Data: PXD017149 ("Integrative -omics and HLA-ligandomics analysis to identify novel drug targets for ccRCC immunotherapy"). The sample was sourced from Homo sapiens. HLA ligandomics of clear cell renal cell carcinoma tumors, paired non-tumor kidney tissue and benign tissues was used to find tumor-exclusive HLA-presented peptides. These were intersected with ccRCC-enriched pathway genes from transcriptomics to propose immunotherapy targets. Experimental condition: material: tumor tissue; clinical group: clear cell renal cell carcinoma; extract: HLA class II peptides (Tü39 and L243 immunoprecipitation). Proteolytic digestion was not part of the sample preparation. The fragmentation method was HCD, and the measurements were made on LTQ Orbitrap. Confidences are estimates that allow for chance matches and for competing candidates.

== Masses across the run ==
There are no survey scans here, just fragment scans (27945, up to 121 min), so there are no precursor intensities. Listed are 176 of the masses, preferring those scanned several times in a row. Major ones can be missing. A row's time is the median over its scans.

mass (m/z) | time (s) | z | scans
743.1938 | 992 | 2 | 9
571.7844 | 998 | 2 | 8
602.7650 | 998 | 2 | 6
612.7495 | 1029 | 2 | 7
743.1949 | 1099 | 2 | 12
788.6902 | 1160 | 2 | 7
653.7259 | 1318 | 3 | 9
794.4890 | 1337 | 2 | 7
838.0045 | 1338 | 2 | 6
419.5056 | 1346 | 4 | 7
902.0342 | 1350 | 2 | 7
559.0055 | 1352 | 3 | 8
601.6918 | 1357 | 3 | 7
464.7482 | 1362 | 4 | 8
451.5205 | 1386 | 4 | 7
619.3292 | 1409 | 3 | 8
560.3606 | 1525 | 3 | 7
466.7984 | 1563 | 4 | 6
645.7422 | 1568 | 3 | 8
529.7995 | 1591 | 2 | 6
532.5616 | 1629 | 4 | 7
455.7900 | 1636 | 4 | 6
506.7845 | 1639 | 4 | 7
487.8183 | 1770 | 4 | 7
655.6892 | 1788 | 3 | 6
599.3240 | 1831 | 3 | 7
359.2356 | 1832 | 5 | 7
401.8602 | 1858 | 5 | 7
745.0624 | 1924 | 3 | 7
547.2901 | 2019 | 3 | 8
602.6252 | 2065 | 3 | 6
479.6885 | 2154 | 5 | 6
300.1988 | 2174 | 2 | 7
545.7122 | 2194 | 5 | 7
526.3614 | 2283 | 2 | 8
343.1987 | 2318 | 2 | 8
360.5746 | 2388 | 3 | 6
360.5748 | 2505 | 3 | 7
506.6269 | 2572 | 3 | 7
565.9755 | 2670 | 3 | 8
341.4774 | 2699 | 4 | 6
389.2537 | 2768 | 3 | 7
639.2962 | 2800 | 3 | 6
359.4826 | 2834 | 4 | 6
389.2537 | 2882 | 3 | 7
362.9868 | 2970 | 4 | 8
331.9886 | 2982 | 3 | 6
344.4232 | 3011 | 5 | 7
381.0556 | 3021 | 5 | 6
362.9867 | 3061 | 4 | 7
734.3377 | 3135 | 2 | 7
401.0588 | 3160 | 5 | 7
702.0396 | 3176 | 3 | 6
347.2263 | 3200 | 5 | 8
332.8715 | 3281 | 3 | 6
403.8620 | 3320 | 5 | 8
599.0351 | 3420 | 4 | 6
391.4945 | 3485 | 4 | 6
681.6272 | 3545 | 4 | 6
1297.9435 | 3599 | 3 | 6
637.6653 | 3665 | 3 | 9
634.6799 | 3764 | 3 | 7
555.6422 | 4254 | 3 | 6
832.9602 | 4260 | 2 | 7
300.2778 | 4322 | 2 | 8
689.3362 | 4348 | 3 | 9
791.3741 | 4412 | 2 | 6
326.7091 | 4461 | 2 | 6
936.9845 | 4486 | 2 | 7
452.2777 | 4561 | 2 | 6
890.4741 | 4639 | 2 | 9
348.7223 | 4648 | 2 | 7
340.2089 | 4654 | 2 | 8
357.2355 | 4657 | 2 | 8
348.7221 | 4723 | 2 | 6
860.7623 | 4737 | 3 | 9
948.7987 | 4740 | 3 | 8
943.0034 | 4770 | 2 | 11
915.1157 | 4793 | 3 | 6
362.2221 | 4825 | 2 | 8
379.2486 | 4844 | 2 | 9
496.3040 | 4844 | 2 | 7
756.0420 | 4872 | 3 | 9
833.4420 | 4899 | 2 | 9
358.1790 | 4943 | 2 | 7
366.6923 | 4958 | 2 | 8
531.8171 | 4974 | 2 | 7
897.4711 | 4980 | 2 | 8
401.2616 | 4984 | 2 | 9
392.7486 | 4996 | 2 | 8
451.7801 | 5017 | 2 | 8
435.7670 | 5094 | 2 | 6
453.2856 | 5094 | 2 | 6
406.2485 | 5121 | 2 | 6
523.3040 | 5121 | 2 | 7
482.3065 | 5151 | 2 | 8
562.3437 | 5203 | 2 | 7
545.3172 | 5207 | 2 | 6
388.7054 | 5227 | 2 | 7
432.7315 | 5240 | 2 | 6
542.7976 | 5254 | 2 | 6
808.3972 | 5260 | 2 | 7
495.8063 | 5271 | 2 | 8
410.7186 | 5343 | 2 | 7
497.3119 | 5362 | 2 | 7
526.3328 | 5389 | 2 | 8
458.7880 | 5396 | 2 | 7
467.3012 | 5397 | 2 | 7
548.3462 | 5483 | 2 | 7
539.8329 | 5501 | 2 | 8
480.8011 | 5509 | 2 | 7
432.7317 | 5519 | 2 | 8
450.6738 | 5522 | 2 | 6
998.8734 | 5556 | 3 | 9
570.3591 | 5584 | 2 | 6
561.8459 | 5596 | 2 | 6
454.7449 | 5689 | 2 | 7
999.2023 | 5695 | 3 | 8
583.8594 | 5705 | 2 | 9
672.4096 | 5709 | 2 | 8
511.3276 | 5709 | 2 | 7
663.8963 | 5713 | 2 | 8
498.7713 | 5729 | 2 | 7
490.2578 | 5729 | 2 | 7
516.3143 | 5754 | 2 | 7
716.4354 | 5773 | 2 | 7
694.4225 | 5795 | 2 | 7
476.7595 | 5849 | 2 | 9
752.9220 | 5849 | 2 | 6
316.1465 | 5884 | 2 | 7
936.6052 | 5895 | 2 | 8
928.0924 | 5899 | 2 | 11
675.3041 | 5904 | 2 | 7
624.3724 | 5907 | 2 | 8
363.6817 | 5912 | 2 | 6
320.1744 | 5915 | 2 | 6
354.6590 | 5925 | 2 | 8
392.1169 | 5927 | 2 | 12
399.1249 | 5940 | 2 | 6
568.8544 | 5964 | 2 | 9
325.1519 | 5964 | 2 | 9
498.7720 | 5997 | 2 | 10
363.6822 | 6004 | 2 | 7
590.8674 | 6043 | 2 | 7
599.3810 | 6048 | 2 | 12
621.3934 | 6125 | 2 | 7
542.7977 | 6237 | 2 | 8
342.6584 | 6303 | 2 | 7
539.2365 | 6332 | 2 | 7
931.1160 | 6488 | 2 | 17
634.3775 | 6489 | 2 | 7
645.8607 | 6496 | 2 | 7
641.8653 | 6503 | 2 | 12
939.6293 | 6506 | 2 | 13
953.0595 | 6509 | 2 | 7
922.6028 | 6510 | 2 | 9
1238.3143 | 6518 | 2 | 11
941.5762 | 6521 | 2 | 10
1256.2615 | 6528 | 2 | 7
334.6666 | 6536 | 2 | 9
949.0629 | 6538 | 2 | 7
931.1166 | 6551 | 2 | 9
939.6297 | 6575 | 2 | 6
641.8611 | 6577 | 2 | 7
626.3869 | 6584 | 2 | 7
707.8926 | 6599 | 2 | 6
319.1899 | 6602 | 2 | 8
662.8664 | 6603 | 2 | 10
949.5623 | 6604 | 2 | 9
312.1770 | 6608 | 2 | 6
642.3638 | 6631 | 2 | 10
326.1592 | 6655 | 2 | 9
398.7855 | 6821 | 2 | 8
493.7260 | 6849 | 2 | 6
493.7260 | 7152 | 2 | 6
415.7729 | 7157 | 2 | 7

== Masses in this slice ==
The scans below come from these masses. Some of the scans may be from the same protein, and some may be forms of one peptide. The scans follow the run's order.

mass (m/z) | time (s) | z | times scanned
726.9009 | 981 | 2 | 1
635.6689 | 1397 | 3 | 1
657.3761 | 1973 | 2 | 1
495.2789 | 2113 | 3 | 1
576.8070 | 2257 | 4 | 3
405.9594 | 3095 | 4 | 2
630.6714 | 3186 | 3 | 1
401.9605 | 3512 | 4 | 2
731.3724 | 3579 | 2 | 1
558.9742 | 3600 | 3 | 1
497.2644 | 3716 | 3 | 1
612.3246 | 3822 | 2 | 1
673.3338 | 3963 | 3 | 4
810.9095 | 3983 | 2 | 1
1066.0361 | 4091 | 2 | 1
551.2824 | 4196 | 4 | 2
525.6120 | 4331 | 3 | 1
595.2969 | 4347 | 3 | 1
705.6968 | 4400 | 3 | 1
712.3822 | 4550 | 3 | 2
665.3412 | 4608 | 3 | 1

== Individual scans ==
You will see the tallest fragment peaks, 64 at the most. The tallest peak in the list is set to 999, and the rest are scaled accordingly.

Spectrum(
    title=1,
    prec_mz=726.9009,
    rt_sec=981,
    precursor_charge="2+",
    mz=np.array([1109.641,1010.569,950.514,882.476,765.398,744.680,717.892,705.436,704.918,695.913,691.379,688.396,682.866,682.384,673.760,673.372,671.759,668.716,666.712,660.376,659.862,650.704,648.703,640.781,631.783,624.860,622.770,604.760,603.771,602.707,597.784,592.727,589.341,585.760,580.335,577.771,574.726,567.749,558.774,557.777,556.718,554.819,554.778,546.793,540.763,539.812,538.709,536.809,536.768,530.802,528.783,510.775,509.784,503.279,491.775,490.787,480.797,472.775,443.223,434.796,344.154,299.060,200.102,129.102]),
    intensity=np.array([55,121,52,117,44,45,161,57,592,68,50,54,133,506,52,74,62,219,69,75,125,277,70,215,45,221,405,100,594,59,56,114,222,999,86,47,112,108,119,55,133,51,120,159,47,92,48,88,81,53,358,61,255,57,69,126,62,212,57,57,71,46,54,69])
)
Matches:
1. GSAQVKGHGKKVADA, 0.99
Fragment matches: b12(2+) 589.341, b13(2+) 624.860, precursor-H2O(2+) 717.892, y10 1010.569, y9 882.476, b11(2+) 539.812, b12-H2O(2+) 580.335, b14-H2O(2+) 673.372, b4 344.154, b5 443.223, y5 503.279, y11 1109.641, y7 688.396, b11-H2O(2+) 530.802, b10 950.514, b8 765.398

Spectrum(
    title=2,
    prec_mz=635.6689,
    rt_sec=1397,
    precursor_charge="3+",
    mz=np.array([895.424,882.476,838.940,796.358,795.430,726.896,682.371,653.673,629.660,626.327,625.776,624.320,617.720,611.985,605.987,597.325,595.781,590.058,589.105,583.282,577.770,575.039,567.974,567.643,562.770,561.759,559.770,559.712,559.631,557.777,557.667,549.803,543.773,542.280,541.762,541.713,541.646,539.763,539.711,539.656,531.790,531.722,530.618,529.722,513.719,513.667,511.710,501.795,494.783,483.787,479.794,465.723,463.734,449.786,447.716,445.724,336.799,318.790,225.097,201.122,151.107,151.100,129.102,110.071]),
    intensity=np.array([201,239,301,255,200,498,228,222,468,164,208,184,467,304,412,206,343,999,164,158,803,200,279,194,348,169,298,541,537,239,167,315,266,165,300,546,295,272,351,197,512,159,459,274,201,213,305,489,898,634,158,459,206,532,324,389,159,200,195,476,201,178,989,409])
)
Relative to scan 1, this peptide measures about 452.20 Da heavier. The peaks in common include scan 1's y9. Shifted by that mass: that scan's b4 to 796.358 (b8 here), b5 to 895.424 (b9 here).
Matches:
1. DLSHGSAQVKGHGKKVADA, 0.90
Fragment matches: y17(3+) 559.631, y15(2+) 726.896, a2 201.122, precursor-H2O(3+) 629.660, y16(3+) 530.618, imm. H 110.071, y17(2+) 838.940, b8 796.358, y9 882.476, y18(3+) 597.325, b9 895.424, y16(2+) 795.430

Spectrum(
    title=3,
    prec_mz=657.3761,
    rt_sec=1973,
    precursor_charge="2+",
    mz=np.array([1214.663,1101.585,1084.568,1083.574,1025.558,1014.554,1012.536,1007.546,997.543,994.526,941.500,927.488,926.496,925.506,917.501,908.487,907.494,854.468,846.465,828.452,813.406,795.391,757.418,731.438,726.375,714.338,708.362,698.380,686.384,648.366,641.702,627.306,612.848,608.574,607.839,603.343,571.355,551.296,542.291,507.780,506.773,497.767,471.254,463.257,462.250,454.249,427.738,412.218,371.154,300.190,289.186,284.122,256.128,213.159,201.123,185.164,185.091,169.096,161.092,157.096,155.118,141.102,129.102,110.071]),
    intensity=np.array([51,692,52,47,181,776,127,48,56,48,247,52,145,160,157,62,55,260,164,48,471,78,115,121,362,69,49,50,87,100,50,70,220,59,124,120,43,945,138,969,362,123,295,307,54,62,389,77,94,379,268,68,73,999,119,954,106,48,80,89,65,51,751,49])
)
Matches:
1. VLSPADKTNVKAA, 0.99
Fragment matches: b2 213.159, y10(2+) 507.780, a2 185.164, y11(2+) 551.296, y10 1014.554, y11 1101.585, b3 300.190, y3 289.186, b12(2+) 612.848, b10 1025.558, y8 846.465, y9 917.501, b9 926.496, y11-H2O(2+) 542.291, y12(2+) 607.839, y7 731.438, y6 603.343, int LS 201.123, int SP 185.091, precursor-H2O(2+) 648.366, int SPAD 371.154, int SP-CO 157.096, y2 161.092, int PADK 412.218, int SPA 256.128, int PADKTN 627.306, int PAD 284.122, b9-H2O 908.487, y11-NH3 1084.568, int PA-CO 141.102, y12 1214.663, b10-H2O 1007.546, y8-H2O 828.452, int PA 169.096, y11-H2O 1083.574

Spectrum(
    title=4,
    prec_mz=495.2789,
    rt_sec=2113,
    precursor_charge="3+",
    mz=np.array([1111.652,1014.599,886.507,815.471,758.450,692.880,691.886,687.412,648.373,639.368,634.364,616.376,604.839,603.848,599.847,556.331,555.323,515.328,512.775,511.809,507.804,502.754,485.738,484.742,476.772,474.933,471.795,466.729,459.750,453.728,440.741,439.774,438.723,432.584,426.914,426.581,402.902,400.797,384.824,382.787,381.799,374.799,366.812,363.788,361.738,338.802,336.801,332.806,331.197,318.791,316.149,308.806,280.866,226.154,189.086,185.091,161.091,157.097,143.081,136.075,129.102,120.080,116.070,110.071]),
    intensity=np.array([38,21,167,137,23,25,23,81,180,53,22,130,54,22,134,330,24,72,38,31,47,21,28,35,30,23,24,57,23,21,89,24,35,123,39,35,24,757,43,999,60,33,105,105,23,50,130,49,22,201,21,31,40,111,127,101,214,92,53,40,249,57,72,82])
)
Matches:
1. TSPSPKAGAATGRIVA, 0.99
Fragment matches: y12(2+) 556.331, a2 161.091, y14(2+) 648.373, y10 886.507, y9 815.471, y13(2+) 599.847, y6 616.376, b2 189.086, y14(3+) 432.584, y7 687.412, y5 515.328, y14-H2O(2+) 639.368, y11(2+) 507.804, y12 1111.652, y15(2+) 691.886, y8 758.450, y11 1014.599

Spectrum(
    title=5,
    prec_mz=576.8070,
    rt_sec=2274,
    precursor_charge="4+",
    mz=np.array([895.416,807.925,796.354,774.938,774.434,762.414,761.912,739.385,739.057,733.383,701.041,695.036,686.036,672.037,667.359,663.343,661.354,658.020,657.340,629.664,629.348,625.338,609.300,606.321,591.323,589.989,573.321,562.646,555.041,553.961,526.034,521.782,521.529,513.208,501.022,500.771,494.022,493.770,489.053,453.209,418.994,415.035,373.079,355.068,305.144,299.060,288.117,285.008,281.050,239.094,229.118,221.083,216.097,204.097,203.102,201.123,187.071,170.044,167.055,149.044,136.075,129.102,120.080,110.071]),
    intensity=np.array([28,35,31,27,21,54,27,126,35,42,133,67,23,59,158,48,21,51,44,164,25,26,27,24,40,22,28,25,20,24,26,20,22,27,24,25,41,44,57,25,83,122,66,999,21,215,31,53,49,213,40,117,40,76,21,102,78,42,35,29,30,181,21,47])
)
Matches:
1. DLSHGSAQVKGHGKKVADALTNA, 0.90
Fragment matches: b19(3+) 629.664, b20(3+) 667.359, b21(3+) 701.041, a2 201.123, y2-NH3 187.071, y2 204.097, imm. H 110.071, int GSA 216.097, b2 229.118, b22(3+) 739.057, b8 796.354, y3-NH3 288.117, b9 895.416, b12(2+) 609.300, b4 453.209, y3 305.144

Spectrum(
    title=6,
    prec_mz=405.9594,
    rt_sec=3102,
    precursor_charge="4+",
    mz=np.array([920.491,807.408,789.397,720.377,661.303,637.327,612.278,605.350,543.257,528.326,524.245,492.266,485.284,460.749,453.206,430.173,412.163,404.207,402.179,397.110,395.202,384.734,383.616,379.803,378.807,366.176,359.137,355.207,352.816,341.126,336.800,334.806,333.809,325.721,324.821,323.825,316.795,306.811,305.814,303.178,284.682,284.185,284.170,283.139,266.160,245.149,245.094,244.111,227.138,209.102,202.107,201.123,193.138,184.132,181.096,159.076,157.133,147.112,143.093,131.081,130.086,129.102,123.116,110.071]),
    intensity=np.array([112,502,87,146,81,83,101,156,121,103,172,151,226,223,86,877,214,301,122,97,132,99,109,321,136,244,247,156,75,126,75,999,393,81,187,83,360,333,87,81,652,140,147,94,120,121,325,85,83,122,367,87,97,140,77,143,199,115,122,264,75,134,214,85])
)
Matches:
1. M(ox)PNALSALSDLHAHK, 0.99
Fragment matches: b4 430.173, y7 807.408, b2 245.094, y7(2+) 404.207, b3 359.137, b4-CH4SO 366.176, y8(2+) 460.749, b4-H2O 412.163, y3 355.207, y5 605.350, y4 492.266, y2 284.170, y6 720.377, y1-H2O 129.102, y7-H2O(2+) 395.202, b3-H2O 341.126, a4 402.179, b5 543.257, y2-H2O 266.160, y1 147.112, y8 920.491, b6-H2O 612.278, int PNA 283.139, y7-H2O 789.397, int SDLH 453.206, imm. H 110.071, b7-CH4SO 637.327, y5(2+) 303.178, b2-CH4SO 181.096, y1-NH3 130.086

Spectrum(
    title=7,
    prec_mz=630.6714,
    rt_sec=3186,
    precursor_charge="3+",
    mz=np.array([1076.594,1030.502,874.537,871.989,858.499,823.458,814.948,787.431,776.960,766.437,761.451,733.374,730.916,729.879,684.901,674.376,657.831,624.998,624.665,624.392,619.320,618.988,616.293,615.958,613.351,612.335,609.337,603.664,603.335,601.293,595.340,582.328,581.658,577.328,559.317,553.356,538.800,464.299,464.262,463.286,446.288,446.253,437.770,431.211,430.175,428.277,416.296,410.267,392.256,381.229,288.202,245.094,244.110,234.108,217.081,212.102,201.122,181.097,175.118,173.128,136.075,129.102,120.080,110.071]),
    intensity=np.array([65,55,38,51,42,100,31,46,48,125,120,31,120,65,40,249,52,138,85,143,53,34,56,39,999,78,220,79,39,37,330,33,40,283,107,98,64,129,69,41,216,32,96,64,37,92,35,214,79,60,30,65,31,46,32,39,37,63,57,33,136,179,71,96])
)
Relative to scan 6, the neutral mass is about 269.18 Da heavier. Shared peaks include scan 6's b2 and b4. Moved by the same mass: scan 6's y1 to 416.296 (y3 here), y2 to 553.356 (y4 here), y3 to 624.392 (y5 here), y4 to 761.451 (y6 here), y5 to 874.537 (y7 here).
Matches:
1. M(ox)PNALSALSDLHAHKLR, 0.99
Fragment matches: y10(2+) 595.340, y12(2+) 674.376, precursor-CH4SO(3+) 609.337, y5 624.392, precursor-NH3(3+) 624.998, y14(2+) 766.437, y13(2+) 730.916, y6 761.451, y15(2+) 823.458, y4 553.356, y7(2+) 437.770, imm. H 110.071, precursor-H2O(3+) 624.665, b2 245.094, y9 1076.594, y9(2+) 538.800, b2-CH4SO 181.097, y6(2+) 381.229, y1 175.118, y16(2+) 871.989, y16(3+) 581.658, y7 874.537, b4 430.175, y3 416.296, y15-NH3(2+) 814.948, y2 288.202

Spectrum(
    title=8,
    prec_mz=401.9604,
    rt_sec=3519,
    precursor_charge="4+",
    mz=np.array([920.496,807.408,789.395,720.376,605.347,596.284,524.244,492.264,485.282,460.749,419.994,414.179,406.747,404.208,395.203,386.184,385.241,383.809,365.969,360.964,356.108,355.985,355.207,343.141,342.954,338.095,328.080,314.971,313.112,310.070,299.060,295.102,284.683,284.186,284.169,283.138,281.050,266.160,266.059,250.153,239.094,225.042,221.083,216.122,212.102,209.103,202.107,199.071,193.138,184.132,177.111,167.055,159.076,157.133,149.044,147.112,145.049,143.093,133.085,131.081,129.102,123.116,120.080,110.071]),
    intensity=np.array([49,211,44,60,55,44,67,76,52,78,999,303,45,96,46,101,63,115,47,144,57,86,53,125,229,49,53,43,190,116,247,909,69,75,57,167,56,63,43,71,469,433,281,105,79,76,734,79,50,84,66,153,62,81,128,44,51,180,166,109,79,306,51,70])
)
Compared with scan 6, this peptide measures about 16.00 Da lighter. The peaks in common include scan 6's y3, y4, y5, y6, y7, y7(2+), y8 and y8(2+). Moved by the same mass: scan 6's b3 to 343.141, b4 to 414.179.
Matches:
1. MPNALSALSDLHAHK, 0.99
Fragment matches: b4 414.179, y7 807.408, b3 343.141, a4 386.184, y7(2+) 404.208, y1-H2O 129.102, y8(2+) 460.749, y4 492.264, imm. H 110.071, y2-H2O 266.160, y6 720.376, y2 284.169, y5 605.347, y3 355.207, y8 920.496, y7-H2O(2+) 395.203, y1 147.112, y7-H2O 789.395, b6-H2O 596.284

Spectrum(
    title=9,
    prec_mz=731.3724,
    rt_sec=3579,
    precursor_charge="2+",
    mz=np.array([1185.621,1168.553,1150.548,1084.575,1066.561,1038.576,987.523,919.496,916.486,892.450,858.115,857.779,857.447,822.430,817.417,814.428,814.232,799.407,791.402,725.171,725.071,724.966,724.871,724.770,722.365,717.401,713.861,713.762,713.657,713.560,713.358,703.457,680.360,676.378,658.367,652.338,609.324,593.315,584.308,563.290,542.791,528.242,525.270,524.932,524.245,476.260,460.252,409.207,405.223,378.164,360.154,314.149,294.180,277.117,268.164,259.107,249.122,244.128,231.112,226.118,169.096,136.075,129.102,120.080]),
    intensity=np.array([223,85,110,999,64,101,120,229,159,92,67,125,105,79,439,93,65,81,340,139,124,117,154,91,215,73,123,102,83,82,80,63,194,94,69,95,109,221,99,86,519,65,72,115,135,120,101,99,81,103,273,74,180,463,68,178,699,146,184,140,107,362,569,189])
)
Matches:
1. EFTPAVHASLDKF, 0.99
Fragment matches: y10 1084.575, a2 249.122, y10(2+) 542.791, b2 277.117, y7 817.417, b3-H2O 360.154, y11 1185.621, y11(2+) 593.315, precursor-H2O(2+) 722.365, y6 680.360, imm. F 120.080, y2 294.180, b2-H2O 259.107, y8 916.486, int DK 244.128, y9 987.523, int PAVHA 476.260, b11-H2O 1150.548, y5 609.324, int PA 169.096, b3 378.164, y11-H2O(2+) 584.308, y3 409.207, int PAVHAS 563.290, b11 1168.553, int PAVH 405.223, y7-H2O 799.407, int PAV 268.164, b5-H2O 528.242, y10-H2O 1066.561

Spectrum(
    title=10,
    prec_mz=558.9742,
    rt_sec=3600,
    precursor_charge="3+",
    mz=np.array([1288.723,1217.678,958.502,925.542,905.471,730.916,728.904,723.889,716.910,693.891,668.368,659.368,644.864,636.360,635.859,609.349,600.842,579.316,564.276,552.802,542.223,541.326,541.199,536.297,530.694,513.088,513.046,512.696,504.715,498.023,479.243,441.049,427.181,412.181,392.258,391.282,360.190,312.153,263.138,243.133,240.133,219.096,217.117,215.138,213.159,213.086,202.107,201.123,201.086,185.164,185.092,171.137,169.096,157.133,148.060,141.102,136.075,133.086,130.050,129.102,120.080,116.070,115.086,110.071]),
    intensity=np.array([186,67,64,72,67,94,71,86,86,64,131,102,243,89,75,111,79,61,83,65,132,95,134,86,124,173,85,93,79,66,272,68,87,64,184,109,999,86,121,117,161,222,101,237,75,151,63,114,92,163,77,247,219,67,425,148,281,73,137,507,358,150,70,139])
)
Matches:
1. ETKERLYLLAAPAAE, 0.90
Fragment matches: y1 148.060, imm. Y 136.075, b11(2+) 644.864, y2 219.096, b11 1288.723, int AAP 240.133, b2-H2O 213.086, y1-H2O 130.050, b10(2+) 609.349, y2-H2O 201.086, b11-H2O(2+) isotope 636.360, b11-H2O(2+) 635.859, b13(2+) 728.904, b10 1217.678

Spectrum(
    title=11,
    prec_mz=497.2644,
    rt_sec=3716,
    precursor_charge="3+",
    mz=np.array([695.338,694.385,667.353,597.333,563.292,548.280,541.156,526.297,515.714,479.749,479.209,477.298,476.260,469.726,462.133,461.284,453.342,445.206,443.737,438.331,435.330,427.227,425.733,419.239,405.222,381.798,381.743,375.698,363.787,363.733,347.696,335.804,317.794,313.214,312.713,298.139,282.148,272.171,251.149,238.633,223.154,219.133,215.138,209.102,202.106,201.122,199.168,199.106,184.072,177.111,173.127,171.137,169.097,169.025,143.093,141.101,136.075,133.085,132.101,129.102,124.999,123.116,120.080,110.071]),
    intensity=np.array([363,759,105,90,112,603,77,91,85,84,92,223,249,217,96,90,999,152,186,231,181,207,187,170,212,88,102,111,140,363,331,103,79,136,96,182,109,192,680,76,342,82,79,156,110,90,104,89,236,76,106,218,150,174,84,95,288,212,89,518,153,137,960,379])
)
Matches:
1. HLPAEFTPAVHASL, 0.99
Fragment matches: imm. F 120.080, y7 694.385, b2 251.149, b5 548.280, imm. H 110.071, a2 223.154, y7(2+) 347.696, int PAVHA 476.260, int PAVH 405.222, y4 427.227, int PAE 298.139, b4 419.239, int PAEF 445.206, int PAVHAS 563.292, y5 526.297, y6 597.333, y2-H2O 201.122, y1 132.101, y2 219.133

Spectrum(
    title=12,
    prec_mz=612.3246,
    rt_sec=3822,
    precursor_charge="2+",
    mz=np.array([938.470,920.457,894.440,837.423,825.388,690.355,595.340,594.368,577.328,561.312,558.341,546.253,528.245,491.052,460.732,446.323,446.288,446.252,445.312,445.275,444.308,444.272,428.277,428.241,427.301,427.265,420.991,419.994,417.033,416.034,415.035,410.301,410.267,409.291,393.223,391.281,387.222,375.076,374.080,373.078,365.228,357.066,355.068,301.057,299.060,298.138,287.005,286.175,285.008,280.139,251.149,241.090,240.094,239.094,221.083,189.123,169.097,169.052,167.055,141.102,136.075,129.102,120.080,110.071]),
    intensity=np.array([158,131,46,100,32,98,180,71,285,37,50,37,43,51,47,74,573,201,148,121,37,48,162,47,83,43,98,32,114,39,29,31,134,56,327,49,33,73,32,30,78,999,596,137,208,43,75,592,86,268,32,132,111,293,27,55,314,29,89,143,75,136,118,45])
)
Matches:
1. AAHLPAEFTPAV, 0.99
Fragment matches: y3 286.175, b4 393.223, b3 280.139, b9 938.470, b9-H2O 920.457, imm. F 120.080, b8 837.423, b7 690.355, a4 365.228, y2 189.123, b9-H2O(2+) 460.732, imm. H 110.071, int PAE 298.138, b6 561.312, int PAEFT 546.253, y4 387.222

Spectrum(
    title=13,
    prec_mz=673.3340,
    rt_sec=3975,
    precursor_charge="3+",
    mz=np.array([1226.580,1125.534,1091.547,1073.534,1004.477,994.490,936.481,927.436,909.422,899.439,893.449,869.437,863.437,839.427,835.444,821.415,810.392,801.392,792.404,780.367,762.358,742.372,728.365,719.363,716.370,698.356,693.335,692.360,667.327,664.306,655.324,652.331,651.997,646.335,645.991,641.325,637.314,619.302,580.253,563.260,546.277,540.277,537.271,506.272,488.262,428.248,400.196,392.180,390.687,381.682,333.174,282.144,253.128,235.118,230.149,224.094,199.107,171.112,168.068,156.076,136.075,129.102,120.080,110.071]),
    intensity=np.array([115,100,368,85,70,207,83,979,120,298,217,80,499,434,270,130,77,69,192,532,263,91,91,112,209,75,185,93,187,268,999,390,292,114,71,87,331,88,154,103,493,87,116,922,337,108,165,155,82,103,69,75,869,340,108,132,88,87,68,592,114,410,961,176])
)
Matches:
1. ERM(ox)FLSFPTTKTYFPH, 0.99
Fragment matches: b7 927.436, imm. F 120.080, y2 253.128, y1 156.076, b6 780.367, b7-CH4SO 863.437, y9(2+) 546.277, precursor-CH4SO(3+) isotope 652.331, y9 1091.547, y2-H2O 235.118, a7 899.439, precursor-CH4SO(3+) 651.997, y5 664.306, b6-H2O 762.358, y7 893.449, b6-CH4SO 716.370, y8 994.490, y6 792.404, precursor-H2O(3+) 667.327, b5 693.335, imm. H 110.071, y3 400.196, b4 580.253, b7-H2O 909.422, y9-H2O(2+) 537.271, b10 1226.580, imm. Y 136.075, b12-H2O(2+) 719.363, int TK 230.149, int PTTK 428.248, y4 563.260, b6-H2O(2+) 381.682, b9 1125.534, int PTTKTY 692.360, b12(2+) 728.365, int PT 199.107, int KTYF 540.277, int PT-CO 171.112, y9-H2O 1073.534, b6(2+) 390.687

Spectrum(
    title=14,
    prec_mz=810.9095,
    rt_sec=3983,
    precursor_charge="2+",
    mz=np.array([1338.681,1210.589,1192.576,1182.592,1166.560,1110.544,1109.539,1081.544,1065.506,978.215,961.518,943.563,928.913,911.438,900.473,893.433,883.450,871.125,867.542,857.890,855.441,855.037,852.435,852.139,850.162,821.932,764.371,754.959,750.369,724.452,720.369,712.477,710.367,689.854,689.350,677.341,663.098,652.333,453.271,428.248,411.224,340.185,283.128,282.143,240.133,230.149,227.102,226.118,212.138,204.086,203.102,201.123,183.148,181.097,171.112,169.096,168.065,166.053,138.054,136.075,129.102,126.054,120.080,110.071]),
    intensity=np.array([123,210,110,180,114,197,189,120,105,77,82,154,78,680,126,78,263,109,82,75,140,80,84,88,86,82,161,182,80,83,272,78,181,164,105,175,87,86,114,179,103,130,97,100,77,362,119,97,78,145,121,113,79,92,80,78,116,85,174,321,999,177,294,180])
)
Matches:
1. ERMFLSFPTTKTY, 0.99
Fragment matches: b7 911.438, imm. Y 136.075, imm. F 120.080, b12(2+) 720.369, a7 883.450, b10 1210.589, b9 isotope 1110.544, b9 1109.539, y6 710.367, a10 1182.592, int PTTK 428.248, b5 677.341, b6 764.371, b11 1338.681, a9 1081.544, b10-H2O 1192.576, y3 411.224, y2 283.128, b7-H2O 893.433

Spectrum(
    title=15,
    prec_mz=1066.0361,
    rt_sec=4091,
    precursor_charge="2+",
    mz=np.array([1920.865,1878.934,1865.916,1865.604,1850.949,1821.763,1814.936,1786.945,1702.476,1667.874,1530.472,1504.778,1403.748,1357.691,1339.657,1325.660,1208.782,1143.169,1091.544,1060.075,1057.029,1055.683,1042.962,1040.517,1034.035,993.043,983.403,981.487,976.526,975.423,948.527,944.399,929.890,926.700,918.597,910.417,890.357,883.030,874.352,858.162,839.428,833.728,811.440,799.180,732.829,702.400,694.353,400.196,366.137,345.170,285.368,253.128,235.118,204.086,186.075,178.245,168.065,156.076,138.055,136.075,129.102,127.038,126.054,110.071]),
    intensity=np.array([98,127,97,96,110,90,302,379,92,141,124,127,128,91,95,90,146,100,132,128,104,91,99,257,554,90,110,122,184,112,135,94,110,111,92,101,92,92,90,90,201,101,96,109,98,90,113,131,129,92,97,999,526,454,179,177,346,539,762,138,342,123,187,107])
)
Compared with scan 13, the neutral mass is about 113.08 Da heavier. Recurring here: that scan's y1, y2, y3 and y9. Moved by the same mass: scan 13's b7 to 1040.517 (b8 here), b10 to 1339.657 (b11 here).
Matches:
1. LERM(ox)FLSFPTTKTYFPH, 0.90
Fragment matches: y2 253.128, precursor-CH4SO(2+) 1034.035, y1 156.076, y2-H2O 235.118, b15-CH4SO 1814.936, b8 1040.517, b14-CH4SO 1667.874, imm. Y 136.075, y9 1091.544, y3 400.196, b15 1878.934, a15 1850.949, imm. H 110.071, precursor-H2O(2+) 1057.029, b11 1339.657

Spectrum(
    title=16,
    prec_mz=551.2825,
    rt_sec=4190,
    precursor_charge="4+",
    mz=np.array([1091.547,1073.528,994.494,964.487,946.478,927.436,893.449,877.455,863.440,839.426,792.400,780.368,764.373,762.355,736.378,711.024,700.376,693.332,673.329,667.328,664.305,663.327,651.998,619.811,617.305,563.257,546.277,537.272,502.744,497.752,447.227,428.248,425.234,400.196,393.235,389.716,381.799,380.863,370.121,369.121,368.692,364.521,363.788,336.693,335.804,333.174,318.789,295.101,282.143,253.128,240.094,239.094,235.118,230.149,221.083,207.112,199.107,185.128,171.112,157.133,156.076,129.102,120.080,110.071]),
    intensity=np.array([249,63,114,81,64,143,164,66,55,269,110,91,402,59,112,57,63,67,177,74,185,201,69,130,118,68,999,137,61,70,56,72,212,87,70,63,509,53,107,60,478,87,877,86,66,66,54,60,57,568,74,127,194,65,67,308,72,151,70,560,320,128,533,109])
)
Against scan 15, this peptide measures about 71.04 Da heavier. The peaks in common include that scan's y1, y2, y3 and y9.
Matches:
1. ALERM(ox)FLSFPTTKTYFPH, 0.99
Fragment matches: y9(2+) 546.277, y2 253.128, a2 157.133, imm. F 120.080, b6 764.373, y1 156.076, y9 1091.547, y11(2+) 663.327, y2-H2O 235.118, y5 664.305, y16(3+) 673.329, y7 893.449, b2 185.128, y9-H2O(2+) 537.272, y10(2+) 619.811, b5 617.305, y8 994.494, a6 736.378, y6 792.400, imm. H 110.071, y3 400.196, y9(3+) 364.521, b8 964.487, int PT 199.107, int PTTK 428.248, int PT-CO 171.112, y8(2+) 497.752, y4 563.257, b7 877.455, int TK 230.149, b8-H2O 946.478, y9-H2O 1073.528, b6-CH4SO 700.376, y17(3+) 711.024, y7(2+) 447.227

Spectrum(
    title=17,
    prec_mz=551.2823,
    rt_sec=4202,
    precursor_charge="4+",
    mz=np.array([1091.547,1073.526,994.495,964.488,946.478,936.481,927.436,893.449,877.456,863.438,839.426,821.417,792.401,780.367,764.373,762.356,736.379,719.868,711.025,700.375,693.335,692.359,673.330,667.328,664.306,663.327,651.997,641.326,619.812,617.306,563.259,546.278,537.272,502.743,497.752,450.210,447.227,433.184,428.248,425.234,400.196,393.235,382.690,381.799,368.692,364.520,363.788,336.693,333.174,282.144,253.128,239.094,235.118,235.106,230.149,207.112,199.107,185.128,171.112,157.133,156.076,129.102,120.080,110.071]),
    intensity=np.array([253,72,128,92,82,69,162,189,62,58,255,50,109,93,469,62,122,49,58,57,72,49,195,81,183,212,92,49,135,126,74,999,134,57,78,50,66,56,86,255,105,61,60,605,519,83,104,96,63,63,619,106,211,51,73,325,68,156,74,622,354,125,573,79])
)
The same precursor as scan 16 and at about the same time. Recurring here: scan 16's y8(2+), y9, y9(2+), y9(3+), y10(2+), y11(2+), y16(3+) and y17(3+).
Matches:
1. ALERM(ox)FLSFPTTKTYFPH, 0.99
Fragment matches: y9(2+) 546.278, a2 157.133, y2 253.128, imm. F 120.080, b6 764.373, y1 156.076, int SF-CO 207.112, y9 1091.547, y11(2+) 663.327, y2-H2O 235.118, y16(3+) 673.330, y7 893.449, y5 664.306, b2 185.128, y10(2+) 619.812, y9-H2O(2+) 537.272, y8 994.495, b5 617.306, a6 736.379, y6 792.401, y3 400.196, b8 964.488, int PTTK 428.248, y9(3+) 364.520, b8-H2O 946.478, imm. H 110.071, y8(2+) 497.752, int PT-CO 171.112, y4 563.259, int TK 230.149, int PT 199.107, y7(2+) 447.227, b7 877.456, b6(2+) 382.690, y17(3+) 711.025, b6-CH4SO 700.375, int ERM(ox) 433.184, int SF 235.106, y12(2+) 719.868, int PTTKTY 692.359

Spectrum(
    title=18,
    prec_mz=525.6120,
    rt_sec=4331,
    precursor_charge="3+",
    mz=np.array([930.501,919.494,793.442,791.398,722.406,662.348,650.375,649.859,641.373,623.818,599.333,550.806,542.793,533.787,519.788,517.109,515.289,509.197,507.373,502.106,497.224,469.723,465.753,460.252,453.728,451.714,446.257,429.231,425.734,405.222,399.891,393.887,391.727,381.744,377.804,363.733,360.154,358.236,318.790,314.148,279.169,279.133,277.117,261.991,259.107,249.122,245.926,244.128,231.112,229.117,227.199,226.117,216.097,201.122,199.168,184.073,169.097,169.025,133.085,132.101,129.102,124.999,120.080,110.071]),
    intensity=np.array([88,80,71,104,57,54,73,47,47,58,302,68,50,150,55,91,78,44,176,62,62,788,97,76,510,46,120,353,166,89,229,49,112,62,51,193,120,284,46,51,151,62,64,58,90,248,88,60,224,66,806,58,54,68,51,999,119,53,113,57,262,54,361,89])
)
Compared with scan 9, the neutral mass is about 113.08 Da heavier. The peaks in common include scan 9's b2. Shifted by that mass, divided by the ion's charge: that scan's y5 to 722.406 (y6 here), y6 to 793.442 (y7 here), y7 to 930.501 (y8 here), y10(2+) to 599.333 (y11(2+) here), y11(2+) to 649.859 (y12(2+) here).
Matches:
1. EFTPAVHASLDKFL, 0.99
Fragment matches: imm. F 120.080, y11(2+) 599.333, a2 249.122, y11(3+) 399.891, y2 279.169, b3-H2O 360.154, y8(2+) 465.753, b2-H2O 259.107, int PAVH 405.222, imm. H 110.071, y8 930.501, y9(2+) 515.289, y7 793.442, y10(2+) 550.806, b2 277.117, y6 722.406, y1 132.101, y12(2+) 649.859

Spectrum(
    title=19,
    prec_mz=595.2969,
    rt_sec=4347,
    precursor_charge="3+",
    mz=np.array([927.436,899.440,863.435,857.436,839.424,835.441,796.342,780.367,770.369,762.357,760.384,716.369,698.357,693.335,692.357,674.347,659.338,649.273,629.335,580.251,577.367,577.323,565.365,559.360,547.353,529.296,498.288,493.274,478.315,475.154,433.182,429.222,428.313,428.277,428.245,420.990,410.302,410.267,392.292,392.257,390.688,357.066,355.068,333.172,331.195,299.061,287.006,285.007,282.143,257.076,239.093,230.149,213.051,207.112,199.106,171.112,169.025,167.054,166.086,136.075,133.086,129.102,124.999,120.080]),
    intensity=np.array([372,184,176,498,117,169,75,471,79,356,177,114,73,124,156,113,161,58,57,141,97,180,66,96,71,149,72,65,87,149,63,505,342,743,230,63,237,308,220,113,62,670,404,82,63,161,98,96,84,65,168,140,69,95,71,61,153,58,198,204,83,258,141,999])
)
Against scan 13, the neutral mass is about 234.11 Da lighter. The peaks in common include scan 13's b4, b5, b6, b6(2+) and b7. Shifted by that mass, divided by the ion's charge: scan 13's y3 to 166.086 (y1 here), y7 to 659.338 (y5 here), y8 to 760.384 (y6 here), y9 to 857.436 (y7 here), y9(2+) to 429.222 (y7(2+) here).
Matches:
1. ERM(ox)FLSFPTTKTYF, 0.99
Fragment matches: imm. F 120.080, y7(2+) 429.222, y7 857.436, b6 780.367, b7 927.436, b6-H2O 762.357, imm. Y 136.075, y1 166.086, a7 899.440, y6 760.384, b7-CH4SO 863.435, y5 659.338, int PTTKTY 692.357, int PTTKT 529.296, b4 580.251, b5 693.335, y7-H2O 839.424, b6-CH4SO 716.369, int TTK 331.195, b3 433.182, b6(2+) 390.688, b5-CH4SO 629.335

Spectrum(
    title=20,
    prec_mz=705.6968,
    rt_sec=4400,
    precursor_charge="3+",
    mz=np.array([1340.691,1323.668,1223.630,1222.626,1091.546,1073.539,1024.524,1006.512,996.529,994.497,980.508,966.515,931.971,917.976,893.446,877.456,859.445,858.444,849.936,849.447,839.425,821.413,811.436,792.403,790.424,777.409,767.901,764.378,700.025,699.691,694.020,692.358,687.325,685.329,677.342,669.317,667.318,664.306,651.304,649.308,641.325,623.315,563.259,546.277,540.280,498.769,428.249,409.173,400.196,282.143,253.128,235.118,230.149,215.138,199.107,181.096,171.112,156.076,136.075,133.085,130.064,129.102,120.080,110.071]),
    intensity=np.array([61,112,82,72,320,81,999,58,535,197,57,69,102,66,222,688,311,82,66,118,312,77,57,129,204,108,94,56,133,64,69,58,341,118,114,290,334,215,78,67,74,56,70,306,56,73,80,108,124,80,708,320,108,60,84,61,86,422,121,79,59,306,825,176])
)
Compared with scan 15, the neutral mass is about 15.99 Da lighter. The peaks in common include scan 15's y1, y2, y3 and y9. Shifted by that mass: that scan's b8 to 1024.524, b11 to 1323.668.
Matches:
1. LERMFLSFPTTKTYFPH, 0.99
Fragment matches: b8 1024.524, imm. F 120.080, y2 253.128, b7 877.456, a8 996.529, y1 156.076, y2-H2O 235.118, y9 1091.546, b7-H2O 859.445, y9(2+) 546.277, y7 893.446, y5 664.306, b6 790.424, y8 994.497, imm. H 110.071, precursor-H2O(3+) isotope 700.025, y6 792.403, y3 400.196, imm. Y 136.075, b5 677.342, b11 1323.668, int TK 230.149, b15(2+) 931.971, b13-H2O(2+) 767.901, int PT-CO 171.112, int PT 199.107, b10 isotope 1223.630, b14(2+) 858.444, y9-H2O 1073.539, int PTTK 428.249, b10 1222.626, y4 563.259, b14-NH3(2+) 849.936, precursor-H2O(3+) 699.691, int PT-H2O 181.096, a2 215.138, b8-H2O 1006.512, int PTTKTY 692.358, b16(2+) 980.508, int KTYF 540.280

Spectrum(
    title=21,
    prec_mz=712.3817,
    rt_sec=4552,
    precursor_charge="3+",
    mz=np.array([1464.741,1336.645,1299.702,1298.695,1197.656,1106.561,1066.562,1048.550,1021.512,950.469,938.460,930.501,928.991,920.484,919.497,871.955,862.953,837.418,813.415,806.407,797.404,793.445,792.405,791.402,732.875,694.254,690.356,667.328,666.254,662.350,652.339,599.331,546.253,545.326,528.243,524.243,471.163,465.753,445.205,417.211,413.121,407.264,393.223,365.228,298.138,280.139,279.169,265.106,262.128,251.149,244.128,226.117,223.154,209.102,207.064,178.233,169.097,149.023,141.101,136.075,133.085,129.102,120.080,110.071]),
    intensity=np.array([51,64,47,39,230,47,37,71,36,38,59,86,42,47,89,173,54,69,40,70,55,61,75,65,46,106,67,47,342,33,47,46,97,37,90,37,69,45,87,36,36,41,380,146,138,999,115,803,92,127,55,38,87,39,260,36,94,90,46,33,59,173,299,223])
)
Relative to scan 18, the neutral mass is about 560.31 Da heavier. Recurring here: that scan's y2, y7, y8, y8(2+) and y11(2+). Shifted by that mass: that scan's b2 to 837.418 (b8 here).
Matches:
1. AAHLPAEFTPAVHASLDKFL, 0.99
Fragment matches: b3 280.139, b4 393.223, imm. F 120.080, y11 1197.656, imm. H 110.071, y16(2+) 871.955, a4 365.228, int PAE 298.138, int HL 251.149, y2 279.169, int PAEFT 546.253, int PA 169.097, b3-H2O 262.128, y17-H2O(2+) 919.497, int HL-CO 223.154, int PAEF 445.205, y8 930.501, b8 837.418, b7 690.356, y7 793.445, b9 938.460, int DK 244.128, y16-H2O(2+) 862.953, b11 1106.561, y12 isotope 1299.702, int PA-CO 141.101, y11(2+) 599.331, y8(2+) 465.753, b18(2+) 928.991, y3 407.264, int AH 209.102, y12 1298.695, int FTPA 417.211

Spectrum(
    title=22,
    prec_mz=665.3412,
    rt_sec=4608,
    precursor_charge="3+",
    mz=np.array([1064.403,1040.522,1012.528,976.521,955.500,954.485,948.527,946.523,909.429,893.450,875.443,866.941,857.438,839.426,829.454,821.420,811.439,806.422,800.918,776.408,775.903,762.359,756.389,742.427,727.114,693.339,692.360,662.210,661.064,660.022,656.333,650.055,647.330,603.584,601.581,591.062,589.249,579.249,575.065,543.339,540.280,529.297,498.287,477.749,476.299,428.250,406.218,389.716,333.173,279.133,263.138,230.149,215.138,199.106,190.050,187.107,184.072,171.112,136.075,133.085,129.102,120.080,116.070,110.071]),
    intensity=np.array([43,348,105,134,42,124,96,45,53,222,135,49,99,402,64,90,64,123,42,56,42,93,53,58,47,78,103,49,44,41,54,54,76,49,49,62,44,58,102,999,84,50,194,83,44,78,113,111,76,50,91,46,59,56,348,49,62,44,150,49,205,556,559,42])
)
Compared with scan 15, this peptide measures about 137.06 Da lighter. Recurring here: that scan's b8. Moved by the same mass: scan 15's y2 to 116.070 (y1 here), y3 to 263.138 (y2 here), y9 to 954.485 (y8 here).
Matches:
1. LERM(ox)FLSFPTTKTYFP, 0.99
Fragment matches: y1 116.070, imm. F 120.080, y7-H2O 839.426, b8 1040.522, b7 893.450, imm. Y 136.075, b7-H2O 875.443, b8-CH4SO 976.521, y8 954.485, b6 806.422, a8 1012.528, int PTTKTY 692.360, y7 857.438, y2 263.138, int KTYF 540.280, y8(2+) 477.749, b5 693.339, int PTTK 428.250, b7-CH4SO 829.454, a2 215.138, b6-CH4SO 742.427, b13-H2O(2+) isotope 776.408, int PT 199.106, y6 756.389, int PTTKT 529.297, int TK 230.149, int PT-CO 171.112, b13-H2O(2+) 775.903

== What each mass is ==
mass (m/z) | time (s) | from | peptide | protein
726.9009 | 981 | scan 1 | GSAQVKGHGKKVADA | HBA1 (or a close relative)
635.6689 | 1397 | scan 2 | DLSHGSAQVKGHGKKVADA | HBA1 (or a close relative)
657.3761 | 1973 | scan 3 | VLSPADKTNVKAA | HBA1 (or a close relative)
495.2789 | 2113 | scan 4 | TSPSPKAGAATGRIVA | ATP5F1B
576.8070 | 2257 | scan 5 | DLSHGSAQVKGHGKKVADALTNA | HBA1 (or a close relative)
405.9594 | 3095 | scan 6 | M(ox)PNALSALSDLHAHK | HBA1 (or a close relative)
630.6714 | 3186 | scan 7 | M(ox)PNALSALSDLHAHKLR | HBA1 (or a close relative)
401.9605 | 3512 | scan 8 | MPNALSALSDLHAHK | HBA1 (or a close relative)
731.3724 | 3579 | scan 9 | EFTPAVHASLDKF | HBA1 (or a close relative)
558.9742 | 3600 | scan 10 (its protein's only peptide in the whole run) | ETKERLYLLAAPAAE | DOK2 (rests on one peptide)
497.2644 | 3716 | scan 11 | HLPAEFTPAVHASL | HBA1 (or a close relative)
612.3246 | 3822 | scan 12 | AAHLPAEFTPAV | HBA1 (or a close relative)
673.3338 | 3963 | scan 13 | ERM(ox)FLSFPTTKTYFPH | HBA1 (or a close relative)
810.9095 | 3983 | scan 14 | ERMFLSFPTTKTY | HBA1 (or a close relative)
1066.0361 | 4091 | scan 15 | LERM(ox)FLSFPTTKTYFPH | HBA1 (or a close relative)
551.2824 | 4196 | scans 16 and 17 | ALERM(ox)FLSFPTTKTYFPH | HBA1 (or a close relative)
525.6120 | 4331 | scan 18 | EFTPAVHASLDKFL | HBA1 (or a close relative)
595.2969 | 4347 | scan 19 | ERM(ox)FLSFPTTKTYF | HBA1 (or a close relative)
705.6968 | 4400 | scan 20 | LERMFLSFPTTKTYFPH | HBA1 (or a close relative)
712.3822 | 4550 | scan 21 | AAHLPAEFTPAVHASLDKFL | HBA1 (or a close relative)
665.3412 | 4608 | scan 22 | LERM(ox)FLSFPTTKTYFP | HBA1 (or a close relative)

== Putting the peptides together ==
- Scans 1, 2, 3, 5, 6, 7, 8, 9, 11, 12, 13, 14, 15, 16, 17, 18, 19, 20, 21 and 22: 17 peptides of Hemoglobin subunit alpha (HBA1, P69905). These scans cover residues 2-14, 29-46, 48-70, 77-93 and 111-130 of its 142 residues.